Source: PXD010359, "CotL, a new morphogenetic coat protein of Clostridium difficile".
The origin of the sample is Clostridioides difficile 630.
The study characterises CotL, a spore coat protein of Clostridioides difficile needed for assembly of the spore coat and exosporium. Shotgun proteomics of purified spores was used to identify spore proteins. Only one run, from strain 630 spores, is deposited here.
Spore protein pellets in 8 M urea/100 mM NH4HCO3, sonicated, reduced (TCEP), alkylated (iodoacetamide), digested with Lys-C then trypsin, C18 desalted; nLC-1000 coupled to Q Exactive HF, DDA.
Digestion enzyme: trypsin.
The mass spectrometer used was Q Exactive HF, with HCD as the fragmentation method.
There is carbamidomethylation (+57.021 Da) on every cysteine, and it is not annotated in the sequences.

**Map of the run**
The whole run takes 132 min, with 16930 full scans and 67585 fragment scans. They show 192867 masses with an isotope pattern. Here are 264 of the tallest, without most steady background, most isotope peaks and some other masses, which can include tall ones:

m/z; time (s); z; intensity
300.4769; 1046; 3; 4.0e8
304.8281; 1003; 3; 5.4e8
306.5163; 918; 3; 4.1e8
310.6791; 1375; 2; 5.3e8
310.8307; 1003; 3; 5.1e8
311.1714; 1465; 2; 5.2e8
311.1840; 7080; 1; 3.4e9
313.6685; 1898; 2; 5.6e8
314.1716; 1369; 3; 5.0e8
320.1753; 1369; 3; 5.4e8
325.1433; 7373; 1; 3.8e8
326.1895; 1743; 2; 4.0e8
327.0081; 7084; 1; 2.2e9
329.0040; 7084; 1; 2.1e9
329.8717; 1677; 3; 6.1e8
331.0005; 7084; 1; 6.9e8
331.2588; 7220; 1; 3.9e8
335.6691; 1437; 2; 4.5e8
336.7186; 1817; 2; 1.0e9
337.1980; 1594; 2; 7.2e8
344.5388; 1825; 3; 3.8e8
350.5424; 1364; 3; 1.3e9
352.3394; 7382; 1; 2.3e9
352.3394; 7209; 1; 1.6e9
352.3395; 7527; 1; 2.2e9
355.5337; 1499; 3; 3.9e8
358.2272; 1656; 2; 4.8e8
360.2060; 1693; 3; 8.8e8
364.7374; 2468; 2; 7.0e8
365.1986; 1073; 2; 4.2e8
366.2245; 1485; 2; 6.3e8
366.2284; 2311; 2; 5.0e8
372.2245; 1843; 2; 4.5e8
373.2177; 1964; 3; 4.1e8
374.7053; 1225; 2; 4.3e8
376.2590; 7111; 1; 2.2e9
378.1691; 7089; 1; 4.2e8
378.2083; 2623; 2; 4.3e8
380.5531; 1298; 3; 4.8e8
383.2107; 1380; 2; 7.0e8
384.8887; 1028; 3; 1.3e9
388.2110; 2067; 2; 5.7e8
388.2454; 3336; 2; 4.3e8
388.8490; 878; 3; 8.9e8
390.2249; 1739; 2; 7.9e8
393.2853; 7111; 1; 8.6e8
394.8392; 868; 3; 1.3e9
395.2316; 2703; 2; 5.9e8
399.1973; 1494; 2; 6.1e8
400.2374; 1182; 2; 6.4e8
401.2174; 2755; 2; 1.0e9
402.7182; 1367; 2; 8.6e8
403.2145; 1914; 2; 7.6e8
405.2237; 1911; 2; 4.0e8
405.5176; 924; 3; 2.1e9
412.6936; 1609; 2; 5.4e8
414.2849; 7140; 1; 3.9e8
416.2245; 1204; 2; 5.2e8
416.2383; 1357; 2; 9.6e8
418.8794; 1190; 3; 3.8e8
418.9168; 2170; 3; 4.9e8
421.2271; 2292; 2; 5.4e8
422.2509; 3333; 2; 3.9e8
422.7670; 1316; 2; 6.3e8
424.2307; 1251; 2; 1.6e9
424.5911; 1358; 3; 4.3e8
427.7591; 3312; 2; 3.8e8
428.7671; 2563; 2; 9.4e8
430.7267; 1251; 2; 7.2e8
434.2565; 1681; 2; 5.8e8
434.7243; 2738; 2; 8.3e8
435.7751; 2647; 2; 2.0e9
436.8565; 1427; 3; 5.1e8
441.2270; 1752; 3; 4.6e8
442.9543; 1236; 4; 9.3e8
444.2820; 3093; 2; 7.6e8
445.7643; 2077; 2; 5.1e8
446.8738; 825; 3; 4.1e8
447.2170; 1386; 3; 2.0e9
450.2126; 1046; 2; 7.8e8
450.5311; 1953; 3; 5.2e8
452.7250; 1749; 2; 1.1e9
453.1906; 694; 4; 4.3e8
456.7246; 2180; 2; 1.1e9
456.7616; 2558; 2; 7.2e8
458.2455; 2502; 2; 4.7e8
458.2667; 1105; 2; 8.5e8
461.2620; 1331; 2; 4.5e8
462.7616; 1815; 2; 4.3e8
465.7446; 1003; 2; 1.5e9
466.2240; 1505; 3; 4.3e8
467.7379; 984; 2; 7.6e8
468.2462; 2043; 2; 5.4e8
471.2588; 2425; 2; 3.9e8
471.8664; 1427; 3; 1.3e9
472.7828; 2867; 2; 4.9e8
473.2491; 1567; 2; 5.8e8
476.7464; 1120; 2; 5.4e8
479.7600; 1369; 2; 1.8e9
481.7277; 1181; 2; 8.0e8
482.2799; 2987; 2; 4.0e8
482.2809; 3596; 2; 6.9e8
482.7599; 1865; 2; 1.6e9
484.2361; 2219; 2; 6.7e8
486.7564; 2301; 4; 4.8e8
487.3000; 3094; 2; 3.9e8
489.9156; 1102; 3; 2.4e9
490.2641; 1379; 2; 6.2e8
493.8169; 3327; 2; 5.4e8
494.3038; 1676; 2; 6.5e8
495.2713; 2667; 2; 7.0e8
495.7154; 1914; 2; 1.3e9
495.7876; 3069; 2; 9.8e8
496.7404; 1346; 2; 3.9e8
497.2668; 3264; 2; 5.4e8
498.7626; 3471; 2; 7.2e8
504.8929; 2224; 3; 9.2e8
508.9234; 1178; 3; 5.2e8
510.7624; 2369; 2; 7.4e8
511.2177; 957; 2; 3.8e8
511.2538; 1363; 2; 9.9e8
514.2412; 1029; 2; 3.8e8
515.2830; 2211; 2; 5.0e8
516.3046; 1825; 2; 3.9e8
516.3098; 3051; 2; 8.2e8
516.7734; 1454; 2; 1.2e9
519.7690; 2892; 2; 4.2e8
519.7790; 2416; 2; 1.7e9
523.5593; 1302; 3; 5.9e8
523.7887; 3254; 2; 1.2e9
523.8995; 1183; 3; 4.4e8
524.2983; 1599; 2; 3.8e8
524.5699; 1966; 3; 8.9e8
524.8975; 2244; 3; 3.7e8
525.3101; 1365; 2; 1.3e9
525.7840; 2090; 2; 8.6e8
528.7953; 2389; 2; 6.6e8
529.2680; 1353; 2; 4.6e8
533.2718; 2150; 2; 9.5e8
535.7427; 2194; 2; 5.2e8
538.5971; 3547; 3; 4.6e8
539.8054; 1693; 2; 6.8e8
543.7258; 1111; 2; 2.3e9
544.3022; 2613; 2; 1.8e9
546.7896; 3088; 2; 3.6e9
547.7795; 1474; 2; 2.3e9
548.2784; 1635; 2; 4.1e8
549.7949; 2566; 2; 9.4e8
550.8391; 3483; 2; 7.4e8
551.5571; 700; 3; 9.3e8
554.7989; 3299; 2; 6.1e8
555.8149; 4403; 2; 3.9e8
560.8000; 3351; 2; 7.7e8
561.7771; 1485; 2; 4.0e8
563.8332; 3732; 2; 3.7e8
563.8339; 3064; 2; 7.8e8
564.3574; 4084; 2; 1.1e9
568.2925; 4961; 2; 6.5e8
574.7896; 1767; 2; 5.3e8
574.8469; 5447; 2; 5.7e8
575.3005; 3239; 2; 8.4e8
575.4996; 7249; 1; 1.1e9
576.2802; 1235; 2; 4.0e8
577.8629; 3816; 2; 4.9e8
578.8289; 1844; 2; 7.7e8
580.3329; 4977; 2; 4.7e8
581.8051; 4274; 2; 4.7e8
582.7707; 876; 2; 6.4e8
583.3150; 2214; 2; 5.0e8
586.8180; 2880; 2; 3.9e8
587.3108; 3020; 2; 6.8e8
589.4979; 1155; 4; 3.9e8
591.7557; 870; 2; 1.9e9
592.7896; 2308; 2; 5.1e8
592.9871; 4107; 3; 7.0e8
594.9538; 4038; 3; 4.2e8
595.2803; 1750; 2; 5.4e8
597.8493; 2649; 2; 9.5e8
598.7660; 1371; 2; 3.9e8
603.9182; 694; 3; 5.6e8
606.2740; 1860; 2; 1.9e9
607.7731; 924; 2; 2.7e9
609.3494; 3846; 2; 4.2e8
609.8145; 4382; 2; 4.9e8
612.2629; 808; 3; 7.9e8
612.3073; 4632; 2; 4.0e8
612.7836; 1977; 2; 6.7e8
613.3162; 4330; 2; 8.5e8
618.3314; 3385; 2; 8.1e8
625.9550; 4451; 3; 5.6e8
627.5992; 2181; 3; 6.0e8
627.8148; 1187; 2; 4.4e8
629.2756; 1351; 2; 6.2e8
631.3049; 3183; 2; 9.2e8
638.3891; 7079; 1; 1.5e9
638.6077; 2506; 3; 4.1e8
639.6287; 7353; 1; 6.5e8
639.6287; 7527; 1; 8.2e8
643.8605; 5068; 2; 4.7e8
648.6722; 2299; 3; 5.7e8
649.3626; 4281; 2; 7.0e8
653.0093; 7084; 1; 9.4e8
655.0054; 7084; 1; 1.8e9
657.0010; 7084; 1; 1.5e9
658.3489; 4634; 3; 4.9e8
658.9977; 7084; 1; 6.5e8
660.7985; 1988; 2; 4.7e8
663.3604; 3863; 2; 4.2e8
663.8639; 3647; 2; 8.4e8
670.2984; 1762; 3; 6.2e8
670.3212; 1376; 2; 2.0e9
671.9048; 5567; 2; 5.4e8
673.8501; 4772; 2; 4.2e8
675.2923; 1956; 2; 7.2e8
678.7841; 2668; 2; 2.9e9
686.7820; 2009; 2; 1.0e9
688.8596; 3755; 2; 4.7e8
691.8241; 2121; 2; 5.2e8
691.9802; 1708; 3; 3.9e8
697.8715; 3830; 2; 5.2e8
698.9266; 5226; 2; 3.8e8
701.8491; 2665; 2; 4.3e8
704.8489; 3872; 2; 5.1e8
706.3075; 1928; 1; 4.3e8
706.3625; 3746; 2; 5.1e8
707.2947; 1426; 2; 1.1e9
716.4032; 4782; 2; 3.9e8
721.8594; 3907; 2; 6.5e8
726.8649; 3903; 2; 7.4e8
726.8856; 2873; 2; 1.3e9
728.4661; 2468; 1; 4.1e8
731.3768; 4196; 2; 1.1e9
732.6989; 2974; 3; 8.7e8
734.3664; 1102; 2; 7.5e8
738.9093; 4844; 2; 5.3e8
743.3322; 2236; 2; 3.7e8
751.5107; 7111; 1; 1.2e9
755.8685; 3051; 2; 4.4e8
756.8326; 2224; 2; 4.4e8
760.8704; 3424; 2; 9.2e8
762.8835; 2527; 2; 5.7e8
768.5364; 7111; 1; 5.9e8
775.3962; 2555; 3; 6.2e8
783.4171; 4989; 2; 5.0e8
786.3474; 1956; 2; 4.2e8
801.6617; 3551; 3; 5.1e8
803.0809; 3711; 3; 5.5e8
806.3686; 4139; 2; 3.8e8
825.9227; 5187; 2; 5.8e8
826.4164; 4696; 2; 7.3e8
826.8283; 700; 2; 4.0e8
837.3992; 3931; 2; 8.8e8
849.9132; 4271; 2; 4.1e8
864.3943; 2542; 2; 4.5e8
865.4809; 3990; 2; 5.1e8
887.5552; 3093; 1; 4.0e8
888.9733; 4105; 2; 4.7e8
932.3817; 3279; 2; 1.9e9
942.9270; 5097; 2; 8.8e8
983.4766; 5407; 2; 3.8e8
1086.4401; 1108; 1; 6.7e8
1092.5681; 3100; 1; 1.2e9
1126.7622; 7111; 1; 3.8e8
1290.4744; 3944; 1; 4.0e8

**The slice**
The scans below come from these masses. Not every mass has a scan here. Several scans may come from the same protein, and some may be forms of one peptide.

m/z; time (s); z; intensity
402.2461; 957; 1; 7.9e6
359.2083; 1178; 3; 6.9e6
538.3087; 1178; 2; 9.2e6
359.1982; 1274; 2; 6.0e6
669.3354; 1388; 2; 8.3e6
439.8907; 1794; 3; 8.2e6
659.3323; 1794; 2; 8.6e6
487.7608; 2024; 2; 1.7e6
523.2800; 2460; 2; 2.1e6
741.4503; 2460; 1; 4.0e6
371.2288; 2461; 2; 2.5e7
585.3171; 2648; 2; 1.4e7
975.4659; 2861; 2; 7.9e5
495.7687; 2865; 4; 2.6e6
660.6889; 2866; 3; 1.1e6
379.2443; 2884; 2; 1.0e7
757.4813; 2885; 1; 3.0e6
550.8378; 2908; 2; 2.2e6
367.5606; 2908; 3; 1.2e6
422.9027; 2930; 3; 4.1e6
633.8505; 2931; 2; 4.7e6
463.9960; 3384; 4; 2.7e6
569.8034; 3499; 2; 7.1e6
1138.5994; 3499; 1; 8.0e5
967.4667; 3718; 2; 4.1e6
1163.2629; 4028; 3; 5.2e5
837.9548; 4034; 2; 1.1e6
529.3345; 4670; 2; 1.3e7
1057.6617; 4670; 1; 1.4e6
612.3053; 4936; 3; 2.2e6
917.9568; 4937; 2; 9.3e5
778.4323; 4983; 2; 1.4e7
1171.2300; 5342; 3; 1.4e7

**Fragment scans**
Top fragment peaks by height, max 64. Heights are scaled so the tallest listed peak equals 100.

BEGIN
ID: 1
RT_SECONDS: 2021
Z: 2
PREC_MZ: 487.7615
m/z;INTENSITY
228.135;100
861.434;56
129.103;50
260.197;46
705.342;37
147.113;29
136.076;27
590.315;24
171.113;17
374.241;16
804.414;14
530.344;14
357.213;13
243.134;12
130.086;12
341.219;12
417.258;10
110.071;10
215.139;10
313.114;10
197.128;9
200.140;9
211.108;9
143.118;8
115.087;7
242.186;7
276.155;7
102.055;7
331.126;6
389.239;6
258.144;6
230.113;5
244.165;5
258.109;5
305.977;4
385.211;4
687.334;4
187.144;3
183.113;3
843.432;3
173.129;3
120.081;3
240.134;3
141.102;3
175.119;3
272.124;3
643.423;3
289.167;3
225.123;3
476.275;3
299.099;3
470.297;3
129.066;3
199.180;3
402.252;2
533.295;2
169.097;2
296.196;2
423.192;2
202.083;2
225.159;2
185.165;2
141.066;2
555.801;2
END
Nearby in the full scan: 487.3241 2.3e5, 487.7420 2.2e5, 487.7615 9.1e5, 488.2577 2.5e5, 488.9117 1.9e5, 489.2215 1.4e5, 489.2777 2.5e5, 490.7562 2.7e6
Best match: IGVN(deam)GGSLEK [99%]
Labelled peaks: 102.055 is imm E; 129.103 is y1-H2O+; 130.086 is y1-NH3+; 143.118 is a2+; 147.113 is y1+; 171.113 is b2+; 202.083 is internal-GGS; 242.186 is a3+; 258.144 is y2-H2O+; 272.124 is internal-GVN(deam); 276.155 is y2+; 357.213 is a4+; 385.211 is b4+; 389.239 is y3+; 476.275 is y4+; 533.295 is y5+; 590.315 is y6+; 687.334 is y7-H2O+; 705.342 is y7+; 804.414 is y8+; 843.432 is y9-H2O+; 861.434 is y9+

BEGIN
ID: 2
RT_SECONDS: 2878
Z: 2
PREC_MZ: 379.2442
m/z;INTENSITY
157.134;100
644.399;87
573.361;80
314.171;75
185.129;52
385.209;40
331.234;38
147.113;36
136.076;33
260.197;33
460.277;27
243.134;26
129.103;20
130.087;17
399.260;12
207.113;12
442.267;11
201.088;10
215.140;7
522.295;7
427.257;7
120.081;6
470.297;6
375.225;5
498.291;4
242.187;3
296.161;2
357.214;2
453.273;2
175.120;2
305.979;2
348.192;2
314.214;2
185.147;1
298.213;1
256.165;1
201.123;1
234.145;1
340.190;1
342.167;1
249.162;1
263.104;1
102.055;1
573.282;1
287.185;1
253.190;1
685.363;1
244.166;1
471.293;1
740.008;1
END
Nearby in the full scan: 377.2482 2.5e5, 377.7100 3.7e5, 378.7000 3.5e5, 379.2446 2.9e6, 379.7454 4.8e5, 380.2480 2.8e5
Best match: LALEAIK [99%]
Labelled peaks: 102.055 is imm E; 129.103 is y1-H2O+; 130.087 is y1-NH3+; 147.113 is y1+; 157.134 is a2+; 185.129 is b2+; 201.088 is internal-EA; 215.140 is internal-LE-CO; 242.187 is y2-H2O+; 243.134 is internal-LE; 260.197 is y2+; 287.185 is y5++; 296.161 is internal-ALE-H2O; 298.213 is b3+; 314.171 is internal-ALE; 331.234 is y3+; 385.209 is internal-ALEA; 399.260 is a4+; 427.257 is b4+; 442.267 is y4-H2O+; 460.277 is y4+; 470.297 is a5+; 498.291 is b5+; 573.361 is y5+; 644.399 is y6+

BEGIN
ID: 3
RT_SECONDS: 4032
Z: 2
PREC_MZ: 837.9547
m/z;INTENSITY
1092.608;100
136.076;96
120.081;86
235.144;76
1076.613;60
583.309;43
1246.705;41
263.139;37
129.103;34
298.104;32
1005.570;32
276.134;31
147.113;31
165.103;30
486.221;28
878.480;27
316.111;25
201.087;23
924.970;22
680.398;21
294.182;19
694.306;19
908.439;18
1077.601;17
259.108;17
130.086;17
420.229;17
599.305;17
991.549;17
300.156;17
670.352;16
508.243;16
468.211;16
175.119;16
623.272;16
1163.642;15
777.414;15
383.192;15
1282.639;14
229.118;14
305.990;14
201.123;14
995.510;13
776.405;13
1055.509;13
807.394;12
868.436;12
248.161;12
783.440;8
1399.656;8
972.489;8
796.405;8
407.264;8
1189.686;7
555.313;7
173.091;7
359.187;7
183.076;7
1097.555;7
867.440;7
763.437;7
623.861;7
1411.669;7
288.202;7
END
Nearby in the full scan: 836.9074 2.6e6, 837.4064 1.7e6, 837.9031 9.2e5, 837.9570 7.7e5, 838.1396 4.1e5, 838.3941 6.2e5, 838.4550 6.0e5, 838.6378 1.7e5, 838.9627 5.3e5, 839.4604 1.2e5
Best match: EADIGIAGGKGEGLLFK [99%]
Labelled peaks: 120.081 is imm F; 129.103 is y1-H2O+; 130.086 is y1-NH3+; 147.113 is y1+; 173.091 is a2+; 183.076 is b2-H2O+; 201.087 is b2+; 294.182 is y2+; 298.104 is b3-H2O+; 300.156 is internal-ADI; 316.111 is b3+; 407.264 is y3+; 468.211 is b5-H2O+; 486.221 is b5+; 599.305 is b6+; 623.861 is y13++; 670.352 is b7+; 680.398 is y14++; 763.437 is y7+; 1005.570 is y10+; 1076.613 is y11+; 1189.686 is y12+; 1246.705 is y13+

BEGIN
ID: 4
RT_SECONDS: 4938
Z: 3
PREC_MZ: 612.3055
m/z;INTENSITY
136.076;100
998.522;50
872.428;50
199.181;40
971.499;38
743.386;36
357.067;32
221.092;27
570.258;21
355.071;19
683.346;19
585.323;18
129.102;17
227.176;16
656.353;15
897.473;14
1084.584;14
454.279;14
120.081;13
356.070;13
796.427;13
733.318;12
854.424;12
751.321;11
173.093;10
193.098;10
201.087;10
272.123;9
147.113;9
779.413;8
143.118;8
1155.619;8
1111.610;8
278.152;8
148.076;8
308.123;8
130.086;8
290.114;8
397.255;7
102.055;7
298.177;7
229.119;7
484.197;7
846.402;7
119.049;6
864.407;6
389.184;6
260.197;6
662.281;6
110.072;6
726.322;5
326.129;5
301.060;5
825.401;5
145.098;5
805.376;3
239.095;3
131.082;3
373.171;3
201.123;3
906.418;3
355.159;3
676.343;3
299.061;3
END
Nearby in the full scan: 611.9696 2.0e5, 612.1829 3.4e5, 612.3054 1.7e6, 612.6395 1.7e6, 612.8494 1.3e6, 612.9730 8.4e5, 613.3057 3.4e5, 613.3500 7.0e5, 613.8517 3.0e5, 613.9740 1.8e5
Best match: YGSATAEALVESAMGHIK [99%]
Labelled peaks: 102.055 is imm E; 110.072 is imm H; 129.102 is y1-H2O+; 130.086 is y1-NH3+; 136.076 is imm Y; 145.098 is internal-AT-CO; 147.113 is y1+; 173.093 is internal-AT; 193.098 is a2+; 201.087 is internal-AE; 201.123 is internal-VE-CO; 221.092 is b2+; 229.119 is internal-VE; 260.197 is y2+; 272.123 is internal-AEA; 290.114 is b3-H2O+; 308.123 is b3+; 326.129 is internal-MGH; 373.171 is internal-ATAE; 397.255 is y3+; 454.279 is y4+; 585.323 is y5+; 656.353 is y6+; 662.281 is b7-H2O+; 733.318 is b8-H2O+; 743.386 is y7+; 751.321 is b8+; 846.402 is b9-H2O+; 854.424 is y8-H2O+; 864.407 is b9+; 872.428 is y8+; 971.499 is y9+; 1084.584 is y10+; 1155.619 is y11+
Probable co-eluting peptide: ILTTLLYEMK, charge 2, m/z 612.85; its peaks: 227.176 is b2+; 278.152 is y2+; 570.258 is y4+; 683.346 is y5+; 796.427 is y6+; 897.473 is y7+; 998.522 is y8+; 1111.610 is y9+

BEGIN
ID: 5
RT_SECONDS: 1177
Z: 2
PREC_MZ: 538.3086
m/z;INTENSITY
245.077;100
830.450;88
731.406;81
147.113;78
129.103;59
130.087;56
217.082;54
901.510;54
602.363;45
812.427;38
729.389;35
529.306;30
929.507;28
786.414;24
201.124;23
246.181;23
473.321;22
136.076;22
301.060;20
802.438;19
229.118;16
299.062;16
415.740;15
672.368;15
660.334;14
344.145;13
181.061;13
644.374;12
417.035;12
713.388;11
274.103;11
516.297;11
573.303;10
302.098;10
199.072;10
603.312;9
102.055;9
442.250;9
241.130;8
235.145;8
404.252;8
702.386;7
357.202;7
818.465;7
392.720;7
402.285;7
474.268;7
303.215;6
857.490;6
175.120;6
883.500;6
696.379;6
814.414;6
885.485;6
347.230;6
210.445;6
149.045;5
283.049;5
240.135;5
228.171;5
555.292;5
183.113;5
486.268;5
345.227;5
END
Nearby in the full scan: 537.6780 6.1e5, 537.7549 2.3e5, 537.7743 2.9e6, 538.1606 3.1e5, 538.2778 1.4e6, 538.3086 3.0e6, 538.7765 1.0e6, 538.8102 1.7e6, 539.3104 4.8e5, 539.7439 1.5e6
Best match: TREVSVGTVK [99%]
Labelled peaks: 102.055 is imm E; 129.103 is y1-H2O+; 130.087 is y1-NH3+; 147.113 is y1+; 228.171 is y2-H2O+; 241.130 is b2-NH3+; 246.181 is y2+; 347.230 is y3+; 404.252 is y4+; 486.268 is b4+; 529.306 is precursor-H2O++; 555.292 is b5-H2O+; 573.303 is b5+; 644.374 is a6+; 672.368 is b6+; 729.389 is b7+; 812.427 is b8-H2O+; 818.465 is y8+; 830.450 is b8+; 901.510 is a9+; 929.507 is b9+

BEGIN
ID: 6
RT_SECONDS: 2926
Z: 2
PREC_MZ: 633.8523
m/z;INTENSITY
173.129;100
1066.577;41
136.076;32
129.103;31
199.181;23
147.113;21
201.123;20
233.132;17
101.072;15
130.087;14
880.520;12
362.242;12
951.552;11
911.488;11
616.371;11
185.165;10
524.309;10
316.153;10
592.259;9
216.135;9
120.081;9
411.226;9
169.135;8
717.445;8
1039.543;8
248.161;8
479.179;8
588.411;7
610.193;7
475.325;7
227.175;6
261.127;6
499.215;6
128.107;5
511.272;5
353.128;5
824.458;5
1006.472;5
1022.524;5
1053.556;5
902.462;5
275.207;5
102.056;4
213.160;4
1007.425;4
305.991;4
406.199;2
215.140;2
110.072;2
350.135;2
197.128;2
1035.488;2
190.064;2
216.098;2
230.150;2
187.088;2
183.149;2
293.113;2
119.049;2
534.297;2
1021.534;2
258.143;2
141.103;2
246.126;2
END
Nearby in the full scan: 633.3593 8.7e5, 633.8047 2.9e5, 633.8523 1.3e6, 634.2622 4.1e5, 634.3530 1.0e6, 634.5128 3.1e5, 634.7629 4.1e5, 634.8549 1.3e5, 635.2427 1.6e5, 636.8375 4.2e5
Best match: TVDAYELISKK [99%]
Labelled peaks: 102.056 is imm E; 129.103 is y1-H2O+; 130.087 is y1-NH3+; 136.076 is imm Y; 147.113 is y1+; 173.129 is a2+; 201.123 is b2+; 216.135 is internal-SK; 275.207 is y2+; 293.113 is internal-YE; 316.153 is b3+; 350.135 is internal-DAY; 362.242 is y3+; 406.199 is internal-YEL; 475.325 is y4+; 479.179 is internal-DAYE; 588.411 is y5+; 717.445 is y6+; 880.520 is y7+; 951.552 is y8+; 1066.577 is y9+
Probable co-eluting peptide: LLQSSNVLYTK, charge 2, m/z 633.36; its peaks: 227.175 is b2+; 248.161 is y2+; 411.226 is y3+; 524.309 is y4+; 824.458 is y7+; 911.488 is y8+; 1039.543 is y9+

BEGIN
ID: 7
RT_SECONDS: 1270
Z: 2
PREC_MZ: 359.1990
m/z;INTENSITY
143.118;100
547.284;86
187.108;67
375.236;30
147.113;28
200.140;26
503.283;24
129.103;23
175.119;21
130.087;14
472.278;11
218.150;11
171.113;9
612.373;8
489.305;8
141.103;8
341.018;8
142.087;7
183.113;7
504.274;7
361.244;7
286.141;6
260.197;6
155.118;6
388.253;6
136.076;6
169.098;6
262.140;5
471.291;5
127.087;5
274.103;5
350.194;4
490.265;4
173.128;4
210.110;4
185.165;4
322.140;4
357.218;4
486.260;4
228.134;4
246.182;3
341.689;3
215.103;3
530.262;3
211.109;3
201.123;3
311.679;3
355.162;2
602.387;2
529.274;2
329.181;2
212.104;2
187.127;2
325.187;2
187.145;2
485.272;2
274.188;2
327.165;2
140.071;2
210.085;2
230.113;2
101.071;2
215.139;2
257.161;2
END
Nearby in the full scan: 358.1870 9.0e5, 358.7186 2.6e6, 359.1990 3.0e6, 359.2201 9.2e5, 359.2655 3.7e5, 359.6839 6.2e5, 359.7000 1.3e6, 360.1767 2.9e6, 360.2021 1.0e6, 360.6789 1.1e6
Best match: GIGDTVR [85%]; else another sequence or form [15%]
Labelled peaks: 143.118 is a2+; 171.113 is b2+; 173.128 is internal-TV-CO; 175.119 is y1+; 183.113 is internal-TV-H2O; 200.140 is a3+; 201.123 is internal-TV; 228.134 is b3+; 257.161 is y2-NH3+; 274.103 is internal-GDT; 274.188 is y2+; 286.141 is internal-IGD; 350.194 is precursor-H2O++; 375.236 is y3+; 490.265 is y4+; 529.274 is y5-H2O+; 530.262 is y5-NH3+; 547.284 is y5+

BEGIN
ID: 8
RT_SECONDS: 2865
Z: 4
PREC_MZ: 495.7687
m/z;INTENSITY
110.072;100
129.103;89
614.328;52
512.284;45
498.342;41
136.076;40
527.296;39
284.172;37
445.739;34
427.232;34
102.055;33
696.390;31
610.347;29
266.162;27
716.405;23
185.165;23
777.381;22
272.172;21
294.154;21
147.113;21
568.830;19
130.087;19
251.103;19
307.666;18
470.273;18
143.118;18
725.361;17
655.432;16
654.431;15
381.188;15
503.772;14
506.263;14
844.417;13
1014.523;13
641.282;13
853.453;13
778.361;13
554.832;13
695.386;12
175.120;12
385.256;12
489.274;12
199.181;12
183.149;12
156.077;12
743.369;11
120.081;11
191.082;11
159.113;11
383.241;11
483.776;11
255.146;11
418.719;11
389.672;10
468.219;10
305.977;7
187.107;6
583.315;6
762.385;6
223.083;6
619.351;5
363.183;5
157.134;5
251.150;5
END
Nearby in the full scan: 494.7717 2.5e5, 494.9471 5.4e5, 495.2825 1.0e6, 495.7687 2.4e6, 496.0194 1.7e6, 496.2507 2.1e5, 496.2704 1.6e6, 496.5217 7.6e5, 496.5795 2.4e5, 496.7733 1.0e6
Best match: KVDYPLHIGITESGSVHK [99%]
Labelled peaks: 102.055 is imm E; 110.072 is imm H; 129.103 is y1-H2O+; 130.087 is y1-NH3+; 136.076 is imm Y; 147.113 is y1+; 159.113 is internal-SV-CO; 187.107 is internal-SV; 251.150 is internal-LH; 255.146 is y5-H2O++; 266.162 is y2-H2O+; 284.172 is y2+; 307.666 is y6++; 363.183 is y7-H2O++; 381.188 is internal-GSVH; 383.241 is y3+; 418.719 is b7-NH3++; 427.232 is b7++; 470.273 is y4+; 483.776 is b8++; 503.772 is b9-NH3++; 506.263 is b4+; 512.284 is b9++; 527.296 is y5+; 568.830 is b10++; 610.347 is b11-H2O++; 614.328 is y6+; 619.351 is b11++; 716.405 is b6+; 725.361 is y7-H2O+; 743.369 is y7+; 844.417 is y8+; 853.453 is b7+; 1014.523 is y10+

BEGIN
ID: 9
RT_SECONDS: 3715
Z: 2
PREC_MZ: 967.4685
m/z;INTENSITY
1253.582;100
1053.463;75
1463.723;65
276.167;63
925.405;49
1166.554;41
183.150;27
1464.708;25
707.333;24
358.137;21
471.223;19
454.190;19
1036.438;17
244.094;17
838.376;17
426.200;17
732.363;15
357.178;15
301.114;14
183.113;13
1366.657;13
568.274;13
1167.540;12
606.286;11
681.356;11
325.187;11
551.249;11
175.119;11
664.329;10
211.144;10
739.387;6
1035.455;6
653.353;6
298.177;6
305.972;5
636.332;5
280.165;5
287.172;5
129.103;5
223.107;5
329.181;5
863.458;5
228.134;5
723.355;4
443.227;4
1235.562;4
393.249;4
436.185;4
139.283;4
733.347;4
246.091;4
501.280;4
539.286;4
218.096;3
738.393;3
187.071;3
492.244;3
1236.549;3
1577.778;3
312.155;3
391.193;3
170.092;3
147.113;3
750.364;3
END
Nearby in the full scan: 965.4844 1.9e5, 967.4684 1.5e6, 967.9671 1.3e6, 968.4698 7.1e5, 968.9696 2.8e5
Best match: IGGENPISIQSMTNTDTR [99%]
Labelled peaks: 175.119 is y1+; 183.150 is internal-PI-CO; 187.071 is internal-GE; 211.144 is internal-PI; 228.134 is b3+; 244.094 is internal-EN; 276.167 is y2+; 280.165 is internal-PIS-H2O; 298.177 is internal-PIS; 301.114 is internal-GEN; 325.187 is internal-NPI; 329.181 is a4+; 357.178 is b4+; 358.137 is internal-GGEN; 391.193 is y3+; 443.227 is a5+; 454.190 is b5-NH3+; 471.223 is b5+; 492.244 is y4+; 551.249 is b6-NH3+; 568.274 is b6+; 606.286 is y5+; 664.329 is b7-NH3+; 681.356 is b7+; 707.333 is y6+; 723.355 is y13-H2O++; 732.363 is y13++; 838.376 is y7+; 863.458 is b9-H2O+; 925.405 is y8+; 1035.455 is y9-H2O+; 1036.438 is y9-NH3+; 1053.463 is y9+; 1166.554 is y10+; 1235.562 is y11-H2O+; 1236.549 is y11-NH3+; 1253.582 is y11+; 1366.657 is y12+; 1463.723 is y13+; 1577.778 is y14+

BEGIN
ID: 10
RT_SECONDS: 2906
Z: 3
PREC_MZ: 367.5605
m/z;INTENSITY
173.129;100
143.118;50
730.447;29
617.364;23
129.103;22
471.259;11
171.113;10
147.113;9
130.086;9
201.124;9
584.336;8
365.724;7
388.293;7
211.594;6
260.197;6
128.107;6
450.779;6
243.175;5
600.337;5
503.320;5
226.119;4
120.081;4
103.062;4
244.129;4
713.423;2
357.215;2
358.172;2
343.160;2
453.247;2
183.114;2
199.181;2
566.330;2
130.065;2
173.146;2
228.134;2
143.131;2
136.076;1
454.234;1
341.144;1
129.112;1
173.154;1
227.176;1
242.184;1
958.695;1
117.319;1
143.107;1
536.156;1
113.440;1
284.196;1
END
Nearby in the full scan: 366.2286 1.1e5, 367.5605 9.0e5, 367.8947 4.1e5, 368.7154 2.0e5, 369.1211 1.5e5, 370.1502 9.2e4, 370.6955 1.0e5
Best match: SLGLLNDKIK [99%]
Labelled peaks: 129.103 is y1-H2O+; 130.086 is y1-NH3+; 143.118 is internal-LG-CO; 147.113 is y1+; 171.113 is internal-LG; 173.129 is a2+; 183.114 is b2-H2O+; 199.181 is internal-LL-CO; 201.124 is b2+; 227.176 is internal-LL; 228.134 is internal-LN; 243.175 is y2-NH3+; 244.129 is internal-DK; 260.197 is y2+; 284.196 is internal-LGL; 343.160 is internal-LND; 357.215 is y6-NH3++; 358.172 is internal-NDK; 365.724 is y6++; 388.293 is y3+; 450.779 is y8++; 471.259 is internal-LNDK; 503.320 is y4+; 600.337 is y5-NH3+; 617.364 is y5+; 713.423 is y6-NH3+; 730.447 is y6+

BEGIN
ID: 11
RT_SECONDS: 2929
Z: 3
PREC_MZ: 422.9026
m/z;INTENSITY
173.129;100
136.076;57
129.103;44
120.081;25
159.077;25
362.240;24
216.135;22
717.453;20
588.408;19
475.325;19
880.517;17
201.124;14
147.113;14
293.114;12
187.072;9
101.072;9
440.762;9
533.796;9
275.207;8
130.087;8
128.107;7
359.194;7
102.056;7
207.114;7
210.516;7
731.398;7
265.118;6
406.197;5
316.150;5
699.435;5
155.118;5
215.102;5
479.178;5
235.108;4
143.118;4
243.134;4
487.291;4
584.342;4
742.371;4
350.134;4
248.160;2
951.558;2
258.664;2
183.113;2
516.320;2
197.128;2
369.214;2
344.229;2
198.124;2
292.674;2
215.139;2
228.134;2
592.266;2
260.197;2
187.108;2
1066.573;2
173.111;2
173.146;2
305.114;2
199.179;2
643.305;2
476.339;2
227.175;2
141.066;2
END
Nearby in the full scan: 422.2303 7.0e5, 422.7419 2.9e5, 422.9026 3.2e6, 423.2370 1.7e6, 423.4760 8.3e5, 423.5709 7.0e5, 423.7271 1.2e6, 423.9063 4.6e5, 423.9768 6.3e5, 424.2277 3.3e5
The same neutral mass as scan 6, at another charge and at about the same time. Recurring here: that scan's y2+, y3+, y4+, y5+, y6+, y7+, y8+ and y9+.
Best match: TVDAYELISKK [99%]
Labelled peaks: 102.056 is imm E; 129.103 is y1-H2O+; 130.087 is y1-NH3+; 136.076 is imm Y; 147.113 is y1+; 159.077 is internal-DA-CO; 173.111 is y3-NH3++; 173.129 is a2+; 183.113 is b2-H2O+; 187.072 is internal-DA; 187.108 is internal-VD-CO; 198.124 is internal-SK-H2O; 199.179 is internal-LI-CO; 201.124 is b2+; 207.114 is internal-AY-CO; 215.102 is internal-VD; 215.139 is internal-EL-CO; 216.135 is internal-SK; 227.175 is internal-LI; 235.108 is internal-AY; 243.134 is internal-EL; 265.118 is internal-YE-CO; 275.207 is y2+; 293.114 is internal-YE; 316.150 is b3+; 344.229 is y3-H2O+; 350.134 is internal-DAY; 362.240 is y3+; 406.197 is internal-YEL; 440.762 is y7++; 475.325 is y4+; 479.178 is internal-DAYE; 533.796 is y9++; 588.408 is y5+; 699.435 is y6-H2O+; 717.453 is y6+; 880.517 is y7+; 951.558 is y8+; 1066.573 is y9+

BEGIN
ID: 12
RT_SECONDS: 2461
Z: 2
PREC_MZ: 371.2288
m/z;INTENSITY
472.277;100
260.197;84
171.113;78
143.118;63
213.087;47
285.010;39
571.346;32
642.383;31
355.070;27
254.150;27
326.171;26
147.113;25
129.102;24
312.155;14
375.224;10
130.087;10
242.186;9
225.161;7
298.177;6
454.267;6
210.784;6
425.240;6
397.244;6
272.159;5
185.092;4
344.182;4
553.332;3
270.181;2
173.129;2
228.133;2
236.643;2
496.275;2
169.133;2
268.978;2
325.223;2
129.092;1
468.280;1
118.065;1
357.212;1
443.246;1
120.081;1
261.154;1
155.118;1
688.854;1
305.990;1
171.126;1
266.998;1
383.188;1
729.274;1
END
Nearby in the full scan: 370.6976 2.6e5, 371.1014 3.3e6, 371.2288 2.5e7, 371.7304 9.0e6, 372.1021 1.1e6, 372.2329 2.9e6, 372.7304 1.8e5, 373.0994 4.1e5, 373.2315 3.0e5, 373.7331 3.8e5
Best match: VAVPDIK [99%]
Labelled peaks: 129.102 is y1-H2O+; 130.087 is y1-NH3+; 143.118 is a2+; 147.113 is y1+; 171.113 is b2+; 185.092 is internal-PD-CO; 213.087 is internal-PD; 236.643 is y4++; 242.186 is a3+; 260.197 is y2+; 270.181 is b3+; 312.155 is internal-VPD; 326.171 is internal-PDI; 357.212 is y3-H2O+; 375.224 is y3+; 425.240 is internal-VPDI; 454.267 is y4-H2O+; 472.277 is y4+; 553.332 is y5-H2O+; 571.346 is y5+; 642.383 is y6+

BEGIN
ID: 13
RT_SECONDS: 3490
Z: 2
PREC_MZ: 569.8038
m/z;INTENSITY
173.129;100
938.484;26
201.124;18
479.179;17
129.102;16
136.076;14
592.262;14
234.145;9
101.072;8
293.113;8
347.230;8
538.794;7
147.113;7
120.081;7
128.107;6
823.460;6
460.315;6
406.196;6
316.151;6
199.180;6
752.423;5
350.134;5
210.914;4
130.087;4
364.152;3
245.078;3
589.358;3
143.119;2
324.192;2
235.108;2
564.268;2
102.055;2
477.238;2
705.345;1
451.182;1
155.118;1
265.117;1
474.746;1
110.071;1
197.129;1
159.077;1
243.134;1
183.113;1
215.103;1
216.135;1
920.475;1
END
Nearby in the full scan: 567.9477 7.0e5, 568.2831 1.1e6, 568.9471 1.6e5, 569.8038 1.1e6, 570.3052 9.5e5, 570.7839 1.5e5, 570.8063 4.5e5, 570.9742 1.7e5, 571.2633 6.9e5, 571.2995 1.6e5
Against scan 11, this peptide measures about 128.09 Da lighter. Shared peaks include scan 11's b2+, b3+ and y1+. Moved by the same mass: that scan's y3+ to 234.145 (y2+ here), y4+ to 347.230 (y3+ here), y5+ to 460.315 (y4+ here), y6+ to 589.358 (y5+ here), y7+ to 752.423 (y6+ here).
Best match: TVDAYELISK [99%]
Labelled peaks: 102.055 is imm E; 129.102 is y1-H2O+; 130.087 is y1-NH3+; 136.076 is imm Y; 147.113 is y1+; 173.129 is a2+; 183.113 is b2-H2O+; 201.124 is b2+; 215.103 is internal-VD; 216.135 is y2-H2O+; 234.145 is y2+; 235.108 is internal-AY; 243.134 is internal-EL; 265.117 is internal-YE-CO; 293.113 is internal-YE; 316.151 is b3+; 347.230 is y3+; 350.134 is internal-DAY; 364.152 is internal-AYE; 406.196 is internal-YEL; 460.315 is y4+; 477.238 is internal-AYEL; 479.179 is internal-DAYE; 589.358 is y5+; 752.423 is y6+; 823.460 is y7+; 920.475 is y8-H2O+; 938.484 is y8+

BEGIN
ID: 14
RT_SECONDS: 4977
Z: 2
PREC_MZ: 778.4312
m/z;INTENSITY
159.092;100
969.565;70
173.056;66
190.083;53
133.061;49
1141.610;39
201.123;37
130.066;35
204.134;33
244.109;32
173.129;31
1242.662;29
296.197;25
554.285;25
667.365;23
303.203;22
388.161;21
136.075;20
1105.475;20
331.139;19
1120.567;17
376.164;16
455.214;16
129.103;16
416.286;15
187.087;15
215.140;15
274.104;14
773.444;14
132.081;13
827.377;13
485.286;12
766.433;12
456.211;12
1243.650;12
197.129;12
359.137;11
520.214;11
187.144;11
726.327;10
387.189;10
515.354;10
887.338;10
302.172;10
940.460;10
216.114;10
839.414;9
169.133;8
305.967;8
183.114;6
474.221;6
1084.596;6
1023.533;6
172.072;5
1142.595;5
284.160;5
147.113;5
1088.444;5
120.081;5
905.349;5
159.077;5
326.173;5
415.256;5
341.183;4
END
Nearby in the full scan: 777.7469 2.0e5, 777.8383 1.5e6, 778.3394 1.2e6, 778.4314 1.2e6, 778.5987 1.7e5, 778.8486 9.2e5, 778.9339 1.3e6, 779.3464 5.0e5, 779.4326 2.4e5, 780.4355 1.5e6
Best match: ISLTGDPVEEVIVGK [99%]
Labelled peaks: 129.103 is y1-H2O+; 147.113 is y1+; 173.129 is a2+; 183.114 is b2-H2O+; 201.123 is b2+; 204.134 is y2+; 274.104 is internal-TGD; 284.160 is internal-SLT-H2O; 296.197 is b3-H2O+; 302.172 is internal-SLT; 303.203 is y3+; 326.173 is internal-PVE; 387.189 is internal-LTGD; 415.256 is b4+; 416.286 is y4+; 455.214 is internal-PVEE; 485.286 is y9++; 515.354 is y5+; 554.285 is internal-PVEEV; 667.365 is internal-PVEEVI; 773.444 is y7+; 969.565 is y9+; 1084.596 is y10+; 1141.610 is y11+; 1242.662 is y12+

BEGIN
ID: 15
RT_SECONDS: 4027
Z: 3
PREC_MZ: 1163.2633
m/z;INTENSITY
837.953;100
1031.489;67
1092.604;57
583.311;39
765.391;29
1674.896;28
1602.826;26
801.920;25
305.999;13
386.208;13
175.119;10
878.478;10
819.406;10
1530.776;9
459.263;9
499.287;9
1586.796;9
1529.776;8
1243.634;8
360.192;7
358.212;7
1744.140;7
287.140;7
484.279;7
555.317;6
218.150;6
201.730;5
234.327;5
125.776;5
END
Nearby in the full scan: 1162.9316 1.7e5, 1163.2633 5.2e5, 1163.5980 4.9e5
Best match: NITVAIMGCAVN(deam)GPGEAREADIGIAGGKGEGLLFK isolated at M+1 [30%]; else EGKDVSIIACGIM(ox)VNEALLAQEKLQEEGISAR [20%]; else NITVAIMGCAVNGPGEAREADIGIAGGKGEGLLFK isolated at M+2 [10%]; else another sequence or form [40%]
Labelled peaks for the first candidate: 499.287 is b5+; 837.953 is y17++; 1031.489 is b10+; 1674.896 is y17+

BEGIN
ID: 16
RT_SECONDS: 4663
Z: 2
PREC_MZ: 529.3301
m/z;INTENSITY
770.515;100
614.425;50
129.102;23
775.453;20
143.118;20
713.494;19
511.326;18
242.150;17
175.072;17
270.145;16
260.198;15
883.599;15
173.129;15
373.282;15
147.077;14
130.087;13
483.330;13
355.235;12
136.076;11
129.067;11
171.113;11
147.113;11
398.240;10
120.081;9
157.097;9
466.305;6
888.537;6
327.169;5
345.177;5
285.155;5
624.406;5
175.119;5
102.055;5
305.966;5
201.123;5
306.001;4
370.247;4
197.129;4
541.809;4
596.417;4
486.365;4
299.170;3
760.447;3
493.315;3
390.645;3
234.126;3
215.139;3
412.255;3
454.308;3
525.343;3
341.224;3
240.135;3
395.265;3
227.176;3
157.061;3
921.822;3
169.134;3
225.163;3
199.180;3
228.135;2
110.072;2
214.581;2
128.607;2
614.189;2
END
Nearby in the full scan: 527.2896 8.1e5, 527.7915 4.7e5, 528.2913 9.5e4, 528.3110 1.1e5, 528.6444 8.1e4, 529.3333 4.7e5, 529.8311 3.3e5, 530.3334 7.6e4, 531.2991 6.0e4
Best match: SSIGVGALLLK [90%]
Labelled peaks: 129.067 is internal-GA; 129.102 is y1-H2O+; 130.087 is y1-NH3+; 143.118 is internal-IG-CO; 147.077 is a2+; 147.113 is y1+; 157.061 is b2-H2O+; 157.097 is internal-GV; 171.113 is internal-IG; 173.129 is internal-SI-CO; 175.072 is b2+; 199.180 is internal-LL-CO; 201.123 is internal-SI; 227.176 is internal-LL; 228.135 is internal-VGA; 242.150 is internal-GAL; 260.198 is y2+; 270.145 is b3-H2O+; 285.155 is internal-GVGA; 327.169 is b4-H2O+; 345.177 is b4+; 355.235 is internal-GALL; 373.282 is y3+; 486.365 is y4+; 614.425 is y6+; 713.494 is y7+; 770.515 is y8+; 883.599 is y9+

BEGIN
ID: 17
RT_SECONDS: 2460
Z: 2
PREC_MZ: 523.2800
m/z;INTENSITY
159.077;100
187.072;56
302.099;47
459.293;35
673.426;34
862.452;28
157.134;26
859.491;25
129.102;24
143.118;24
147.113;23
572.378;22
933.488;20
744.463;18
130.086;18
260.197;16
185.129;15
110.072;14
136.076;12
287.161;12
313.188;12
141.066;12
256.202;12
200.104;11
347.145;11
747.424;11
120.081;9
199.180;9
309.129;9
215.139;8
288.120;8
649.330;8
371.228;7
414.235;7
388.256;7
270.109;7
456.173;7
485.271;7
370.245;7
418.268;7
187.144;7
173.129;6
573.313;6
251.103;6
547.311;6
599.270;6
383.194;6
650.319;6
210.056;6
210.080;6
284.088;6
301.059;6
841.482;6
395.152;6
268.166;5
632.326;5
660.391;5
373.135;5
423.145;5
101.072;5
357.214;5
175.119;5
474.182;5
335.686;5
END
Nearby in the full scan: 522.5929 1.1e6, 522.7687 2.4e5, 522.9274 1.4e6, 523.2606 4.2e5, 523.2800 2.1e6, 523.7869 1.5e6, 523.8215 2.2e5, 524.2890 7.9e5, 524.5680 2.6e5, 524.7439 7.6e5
Best match: DADATIAQIK [99%]
Labelled peaks: 101.072 is imm Q; 129.102 is y1-H2O+; 130.086 is y1-NH3+; 147.113 is y1+; 157.134 is internal-IA-CO; 159.077 is a2+; 185.129 is internal-IA; 187.072 is b2+; 187.144 is internal-TI-CO; 200.104 is internal-AQ; 215.139 is internal-TI; 260.197 is y2+; 270.109 is internal-DAT-H2O; 284.088 is b3-H2O+; 288.120 is internal-DAT; 302.099 is b3+; 313.188 is internal-IAQ; 357.214 is internal-ATIA; 370.245 is y3-H2O+; 371.228 is y3-NH3+; 373.135 is b4+; 388.256 is y3+; 414.235 is internal-TIAQ; 456.173 is b5-H2O+; 459.293 is y4+; 474.182 is b5+; 572.378 is y5+; 673.426 is y6+; 744.463 is y7+; 841.482 is y8-H2O+; 859.491 is y8+

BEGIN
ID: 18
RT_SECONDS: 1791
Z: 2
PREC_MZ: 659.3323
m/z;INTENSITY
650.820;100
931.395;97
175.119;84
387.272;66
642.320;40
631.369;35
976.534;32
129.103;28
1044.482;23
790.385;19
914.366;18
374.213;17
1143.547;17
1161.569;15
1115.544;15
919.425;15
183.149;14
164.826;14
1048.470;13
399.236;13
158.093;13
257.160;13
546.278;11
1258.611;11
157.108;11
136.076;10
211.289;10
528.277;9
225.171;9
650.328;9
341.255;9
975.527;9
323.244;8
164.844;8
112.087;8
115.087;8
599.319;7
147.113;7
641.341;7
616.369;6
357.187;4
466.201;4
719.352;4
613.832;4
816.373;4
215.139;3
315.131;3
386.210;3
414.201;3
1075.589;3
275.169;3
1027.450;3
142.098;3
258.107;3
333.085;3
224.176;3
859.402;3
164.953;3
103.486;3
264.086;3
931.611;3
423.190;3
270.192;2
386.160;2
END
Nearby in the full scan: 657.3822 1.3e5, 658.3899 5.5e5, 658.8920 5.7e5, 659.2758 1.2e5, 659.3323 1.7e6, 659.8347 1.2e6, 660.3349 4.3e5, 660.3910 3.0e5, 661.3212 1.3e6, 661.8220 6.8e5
Best match: RLEEAGCDIVR [99%]
Labelled peaks: 112.087 is imm R-NH3; 157.108 is y1-H2O+; 158.093 is y1-NH3+; 175.119 is y1+; 257.160 is y2-NH3+; 258.107 is internal-EAG; 270.192 is b2+; 333.085 is internal-GCD; 387.272 is y3+; 399.236 is b3+; 466.201 is b8++; 528.277 is b4+; 599.319 is b5+; 650.328 is precursor-H2O++; 650.820 is precursor-NH3++; 719.352 is y6+; 790.385 is y7+; 816.373 is b7+; 914.366 is b8-NH3+; 919.425 is y8+; 931.395 is b8+; 1027.450 is b9-NH3+; 1044.482 is b9+; 1048.470 is y9+; 1143.547 is b10+; 1161.569 is y10+

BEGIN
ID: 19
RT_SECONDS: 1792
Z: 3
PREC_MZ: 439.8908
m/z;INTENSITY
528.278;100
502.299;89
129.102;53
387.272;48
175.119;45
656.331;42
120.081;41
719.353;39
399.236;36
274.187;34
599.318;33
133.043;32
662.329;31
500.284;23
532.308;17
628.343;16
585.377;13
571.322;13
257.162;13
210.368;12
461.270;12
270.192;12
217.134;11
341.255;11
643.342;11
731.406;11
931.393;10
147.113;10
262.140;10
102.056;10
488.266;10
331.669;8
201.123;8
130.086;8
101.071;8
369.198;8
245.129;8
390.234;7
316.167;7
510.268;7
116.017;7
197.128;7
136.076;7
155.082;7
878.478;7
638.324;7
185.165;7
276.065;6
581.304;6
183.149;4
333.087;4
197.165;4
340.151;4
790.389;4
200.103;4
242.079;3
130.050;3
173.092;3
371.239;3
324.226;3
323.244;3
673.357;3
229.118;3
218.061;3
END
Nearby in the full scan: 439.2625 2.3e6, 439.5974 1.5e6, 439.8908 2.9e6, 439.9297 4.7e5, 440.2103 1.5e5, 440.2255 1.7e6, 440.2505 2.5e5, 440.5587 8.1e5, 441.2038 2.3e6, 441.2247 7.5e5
Same neutral mass as scan 18, at another charge and at about the same time. Shared peaks include that scan's b3+, b4+, b5+, b8+, y1+, y3+, y6+ and y7+.
Best match: RLEEAGCDIVR [99%]
Labelled peaks: 102.056 is imm E; 133.043 is imm C(cam); 175.119 is y1+; 201.123 is internal-DI-CO; 218.061 is internal-GC; 229.118 is internal-DI; 257.162 is y2-NH3+; 270.192 is b2+; 274.187 is y2+; 276.065 is internal-CD; 331.669 is y5++; 333.087 is internal-GCD; 371.239 is a3+; 387.272 is y3+; 399.236 is b3+; 500.284 is a4+; 502.299 is y4+; 510.268 is b4-H2O+; 528.278 is b4+; 571.322 is a5+; 581.304 is b5-H2O+; 599.318 is b5+; 628.343 is a6+; 638.324 is b6-H2O+; 656.331 is b6+; 662.329 is y5+; 719.353 is y6+; 790.389 is y7+; 931.393 is b8+

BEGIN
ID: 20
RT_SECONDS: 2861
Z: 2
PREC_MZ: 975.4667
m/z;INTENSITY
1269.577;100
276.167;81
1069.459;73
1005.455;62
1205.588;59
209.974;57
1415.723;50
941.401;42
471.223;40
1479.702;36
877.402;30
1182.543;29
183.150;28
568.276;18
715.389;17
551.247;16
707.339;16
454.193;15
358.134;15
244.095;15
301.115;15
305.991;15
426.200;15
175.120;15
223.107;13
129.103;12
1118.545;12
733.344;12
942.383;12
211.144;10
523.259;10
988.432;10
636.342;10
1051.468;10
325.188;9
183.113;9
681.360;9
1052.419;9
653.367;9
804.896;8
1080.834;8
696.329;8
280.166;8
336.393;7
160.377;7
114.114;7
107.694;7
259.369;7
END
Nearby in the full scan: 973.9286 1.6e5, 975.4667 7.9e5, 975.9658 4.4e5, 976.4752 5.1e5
Compared with scan 9, the neutral mass is about 16.00 Da heavier. Shared peaks include scan 9's b5+, b6+, b7+, y1+, y2+ and y6+. Shifted by that mass: scan 9's y8+ to 941.401, y9+ to 1069.459, y10+ to 1182.543, y11+ to 1269.577, y13+ to 1479.702.
Best match: IGGENPISIQSM(ox)TNTDTR [99%]
Labelled peaks: 175.120 is y1+; 183.150 is internal-PI-CO; 211.144 is internal-PI; 244.095 is internal-EN; 276.167 is y2+; 301.115 is internal-GEN; 325.188 is internal-NPI; 358.134 is internal-GGEN; 454.193 is b5-NH3+; 471.223 is b5+; 551.247 is b6-NH3+; 568.276 is b6+; 653.367 is a7+; 681.360 is b7+; 707.339 is y6+; 877.402 is y8-CH4SO+; 941.401 is y8+; 1005.455 is y9-CH4SO+; 1051.468 is y9-H2O+; 1052.419 is y9-NH3+; 1069.459 is y9+; 1118.545 is y10-CH4SO+; 1182.543 is y10+; 1269.577 is y11+; 1415.723 is y13-CH4SO+; 1479.702 is y13+

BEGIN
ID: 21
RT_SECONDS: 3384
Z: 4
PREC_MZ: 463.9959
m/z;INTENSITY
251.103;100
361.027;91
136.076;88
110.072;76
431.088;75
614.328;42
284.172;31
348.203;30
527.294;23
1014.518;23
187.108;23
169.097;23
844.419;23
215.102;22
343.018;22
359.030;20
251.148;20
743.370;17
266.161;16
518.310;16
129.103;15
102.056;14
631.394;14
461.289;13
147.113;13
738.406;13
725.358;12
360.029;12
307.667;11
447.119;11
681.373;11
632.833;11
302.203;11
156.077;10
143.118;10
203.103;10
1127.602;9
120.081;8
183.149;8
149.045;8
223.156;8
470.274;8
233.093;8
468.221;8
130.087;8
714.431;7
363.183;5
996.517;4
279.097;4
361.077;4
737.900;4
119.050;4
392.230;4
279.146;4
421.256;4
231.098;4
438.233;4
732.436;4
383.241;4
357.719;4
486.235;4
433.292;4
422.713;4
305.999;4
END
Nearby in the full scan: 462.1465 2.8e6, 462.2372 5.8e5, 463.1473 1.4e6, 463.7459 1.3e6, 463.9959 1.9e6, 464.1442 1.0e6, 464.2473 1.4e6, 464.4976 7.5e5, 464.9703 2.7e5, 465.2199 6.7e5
Best match: VDYPLHIGITESGSVHK isolated at M+1 [99%]
Labelled peaks: 102.056 is imm E; 110.072 is imm H; 129.103 is y1-H2O+; 130.087 is y1-NH3+; 136.076 is imm Y; 147.113 is y1+; 187.108 is a2+; 203.103 is internal-TE-CO; 215.102 is b2+; 223.156 is internal-LH-CO; 231.098 is internal-TE; 251.103 is internal-DY-CO; 251.148 is internal-LH; 266.161 is y2-H2O+; 279.097 is internal-DY; 284.172 is y2+; 307.667 is y6++; 348.203 is internal-PLH; 363.183 is b6++; 383.241 is y3+; 421.256 is internal-LHIG; 422.713 is y8++; 461.289 is internal-PLHI; 470.274 is y4+; 518.310 is internal-PLHIG; 527.294 is y5+; 614.328 is y6+; 631.394 is internal-PLHIGI; 632.833 is y12++; 725.358 is b6+; 737.900 is y14++; 738.406 is y14++ isotope; 743.370 is y7+; 844.419 is y8+; 996.517 is y10-H2O+; 1014.518 is y10+; 1127.602 is y11+

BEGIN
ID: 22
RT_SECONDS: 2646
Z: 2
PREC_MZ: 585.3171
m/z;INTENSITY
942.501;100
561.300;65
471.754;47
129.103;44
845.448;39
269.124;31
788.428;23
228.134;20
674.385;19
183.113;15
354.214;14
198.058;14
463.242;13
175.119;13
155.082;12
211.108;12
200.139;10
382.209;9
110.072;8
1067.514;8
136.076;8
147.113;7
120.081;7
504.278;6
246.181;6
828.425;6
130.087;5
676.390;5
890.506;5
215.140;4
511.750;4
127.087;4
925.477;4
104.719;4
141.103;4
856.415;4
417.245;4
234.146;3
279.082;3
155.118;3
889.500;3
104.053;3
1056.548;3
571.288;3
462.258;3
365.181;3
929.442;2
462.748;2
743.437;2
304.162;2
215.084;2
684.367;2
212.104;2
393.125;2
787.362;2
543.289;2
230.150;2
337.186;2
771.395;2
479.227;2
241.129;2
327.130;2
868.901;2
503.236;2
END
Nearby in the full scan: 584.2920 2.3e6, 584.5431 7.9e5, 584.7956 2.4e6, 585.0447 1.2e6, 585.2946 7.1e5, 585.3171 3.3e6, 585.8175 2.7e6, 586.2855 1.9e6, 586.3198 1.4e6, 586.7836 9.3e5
Best match: INPGNIGSIER [99%]
Labelled peaks: 127.087 is internal-PG-CO; 155.082 is internal-PG; 175.119 is y1+; 200.139 is a2+; 211.108 is b2-NH3+; 212.104 is internal-NP; 228.134 is b2+; 269.124 is internal-NPG; 304.162 is y2+; 354.214 is a4+; 365.181 is b4-NH3+; 382.209 is b4+; 417.245 is y3+; 462.748 is y9-H2O++; 463.242 is y9-NH3++; 471.754 is y9++; 479.227 is b5-NH3+; 504.278 is y4+; 543.289 is y5-H2O+; 561.300 is y5+; 674.385 is y6+; 771.395 is y7-NH3+; 788.428 is y7+; 828.425 is y8-NH3+; 845.448 is y8+; 925.477 is y9-NH3+; 942.501 is y9+; 1056.548 is y10+
Probable co-eluting peptide: MM(ox)NVTLTDVK, charge 2, m/z 584.29; its peaks: 147.113 is y1+; 246.181 is y2+; 279.082 is b2+; 393.125 is b3+; 462.258 is y4+; 676.390 is y6+; 889.500 is y8+

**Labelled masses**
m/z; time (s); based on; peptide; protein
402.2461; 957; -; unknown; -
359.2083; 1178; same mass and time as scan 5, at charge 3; TREVSVGTVK; ispG
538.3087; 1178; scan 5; TREVSVGTVK; ispG
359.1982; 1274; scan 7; GIGDTVR; ispG
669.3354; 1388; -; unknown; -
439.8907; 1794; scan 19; RLEEAGCDIVR; ispG
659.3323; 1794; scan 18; RLEEAGCDIVR; ispG
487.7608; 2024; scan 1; IGVN(deam)GGSLEK; ispG
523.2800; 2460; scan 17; DADATIAQIK; ispG
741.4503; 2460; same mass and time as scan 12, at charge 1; VAVPDIK; ispG
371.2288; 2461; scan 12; VAVPDIK; ispG
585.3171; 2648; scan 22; INPGNIGSIER; ispG
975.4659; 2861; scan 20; IGGENPISIQSM(ox)TNTDTR; ispG
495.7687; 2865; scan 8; KVDYPLHIGITESGSVHK; ispG
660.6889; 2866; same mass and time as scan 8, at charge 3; KVDYPLHIGITESGSVHK; ispG
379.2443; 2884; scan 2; LALEAIK; ispG
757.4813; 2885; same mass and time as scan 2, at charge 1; LALEAIK; ispG
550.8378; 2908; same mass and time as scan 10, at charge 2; SLGLLNDKIK; ispG
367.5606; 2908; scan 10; SLGLLNDKIK; ispG
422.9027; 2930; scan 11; TVDAYELISKK; ispG
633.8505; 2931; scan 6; TVDAYELISKK; ispG
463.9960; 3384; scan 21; VDYPLHIGITESGSVHK isolated at M+1; ispG
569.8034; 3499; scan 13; TVDAYELISK; ispG
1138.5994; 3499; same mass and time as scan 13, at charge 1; TVDAYELISK; ispG
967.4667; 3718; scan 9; IGGENPISIQSMTNTDTR; ispG
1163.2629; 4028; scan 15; NITVAIMGCAVN(deam)GPGEAREADIGIAGGKGEGLLFK isolated at M+1 (only a guess); ispG, if the peptide is right
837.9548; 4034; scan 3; EADIGIAGGKGEGLLFK; ispG
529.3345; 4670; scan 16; SSIGVGALLLK; ispG
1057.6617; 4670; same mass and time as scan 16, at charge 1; SSIGVGALLLK; ispG
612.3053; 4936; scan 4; YGSATAEALVESAMGHIK; ispG
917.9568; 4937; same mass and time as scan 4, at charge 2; YGSATAEALVESAMGHIK; ispG
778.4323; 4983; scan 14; ISLTGDPVEEVIVGK; ispG
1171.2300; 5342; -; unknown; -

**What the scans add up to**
- Scans 1, 2, 3, 4, 5, 6, 7, 8, 9, 10, 11, 12, 13, 14, 16, 17, 18, 19, 20, 21 and 22: 18 peptides of 4-hydroxy-3-methylbut-2-en-1-yl diphosphate synthase (flavodoxin) (ispG, Q185R7). These scans cover residues 8-63, 89-95, 103-113, 130-139, 145-162, 184-211, 216-248, 253-262 and 311-327 of its 351 residues. Scan 15 may belong here too.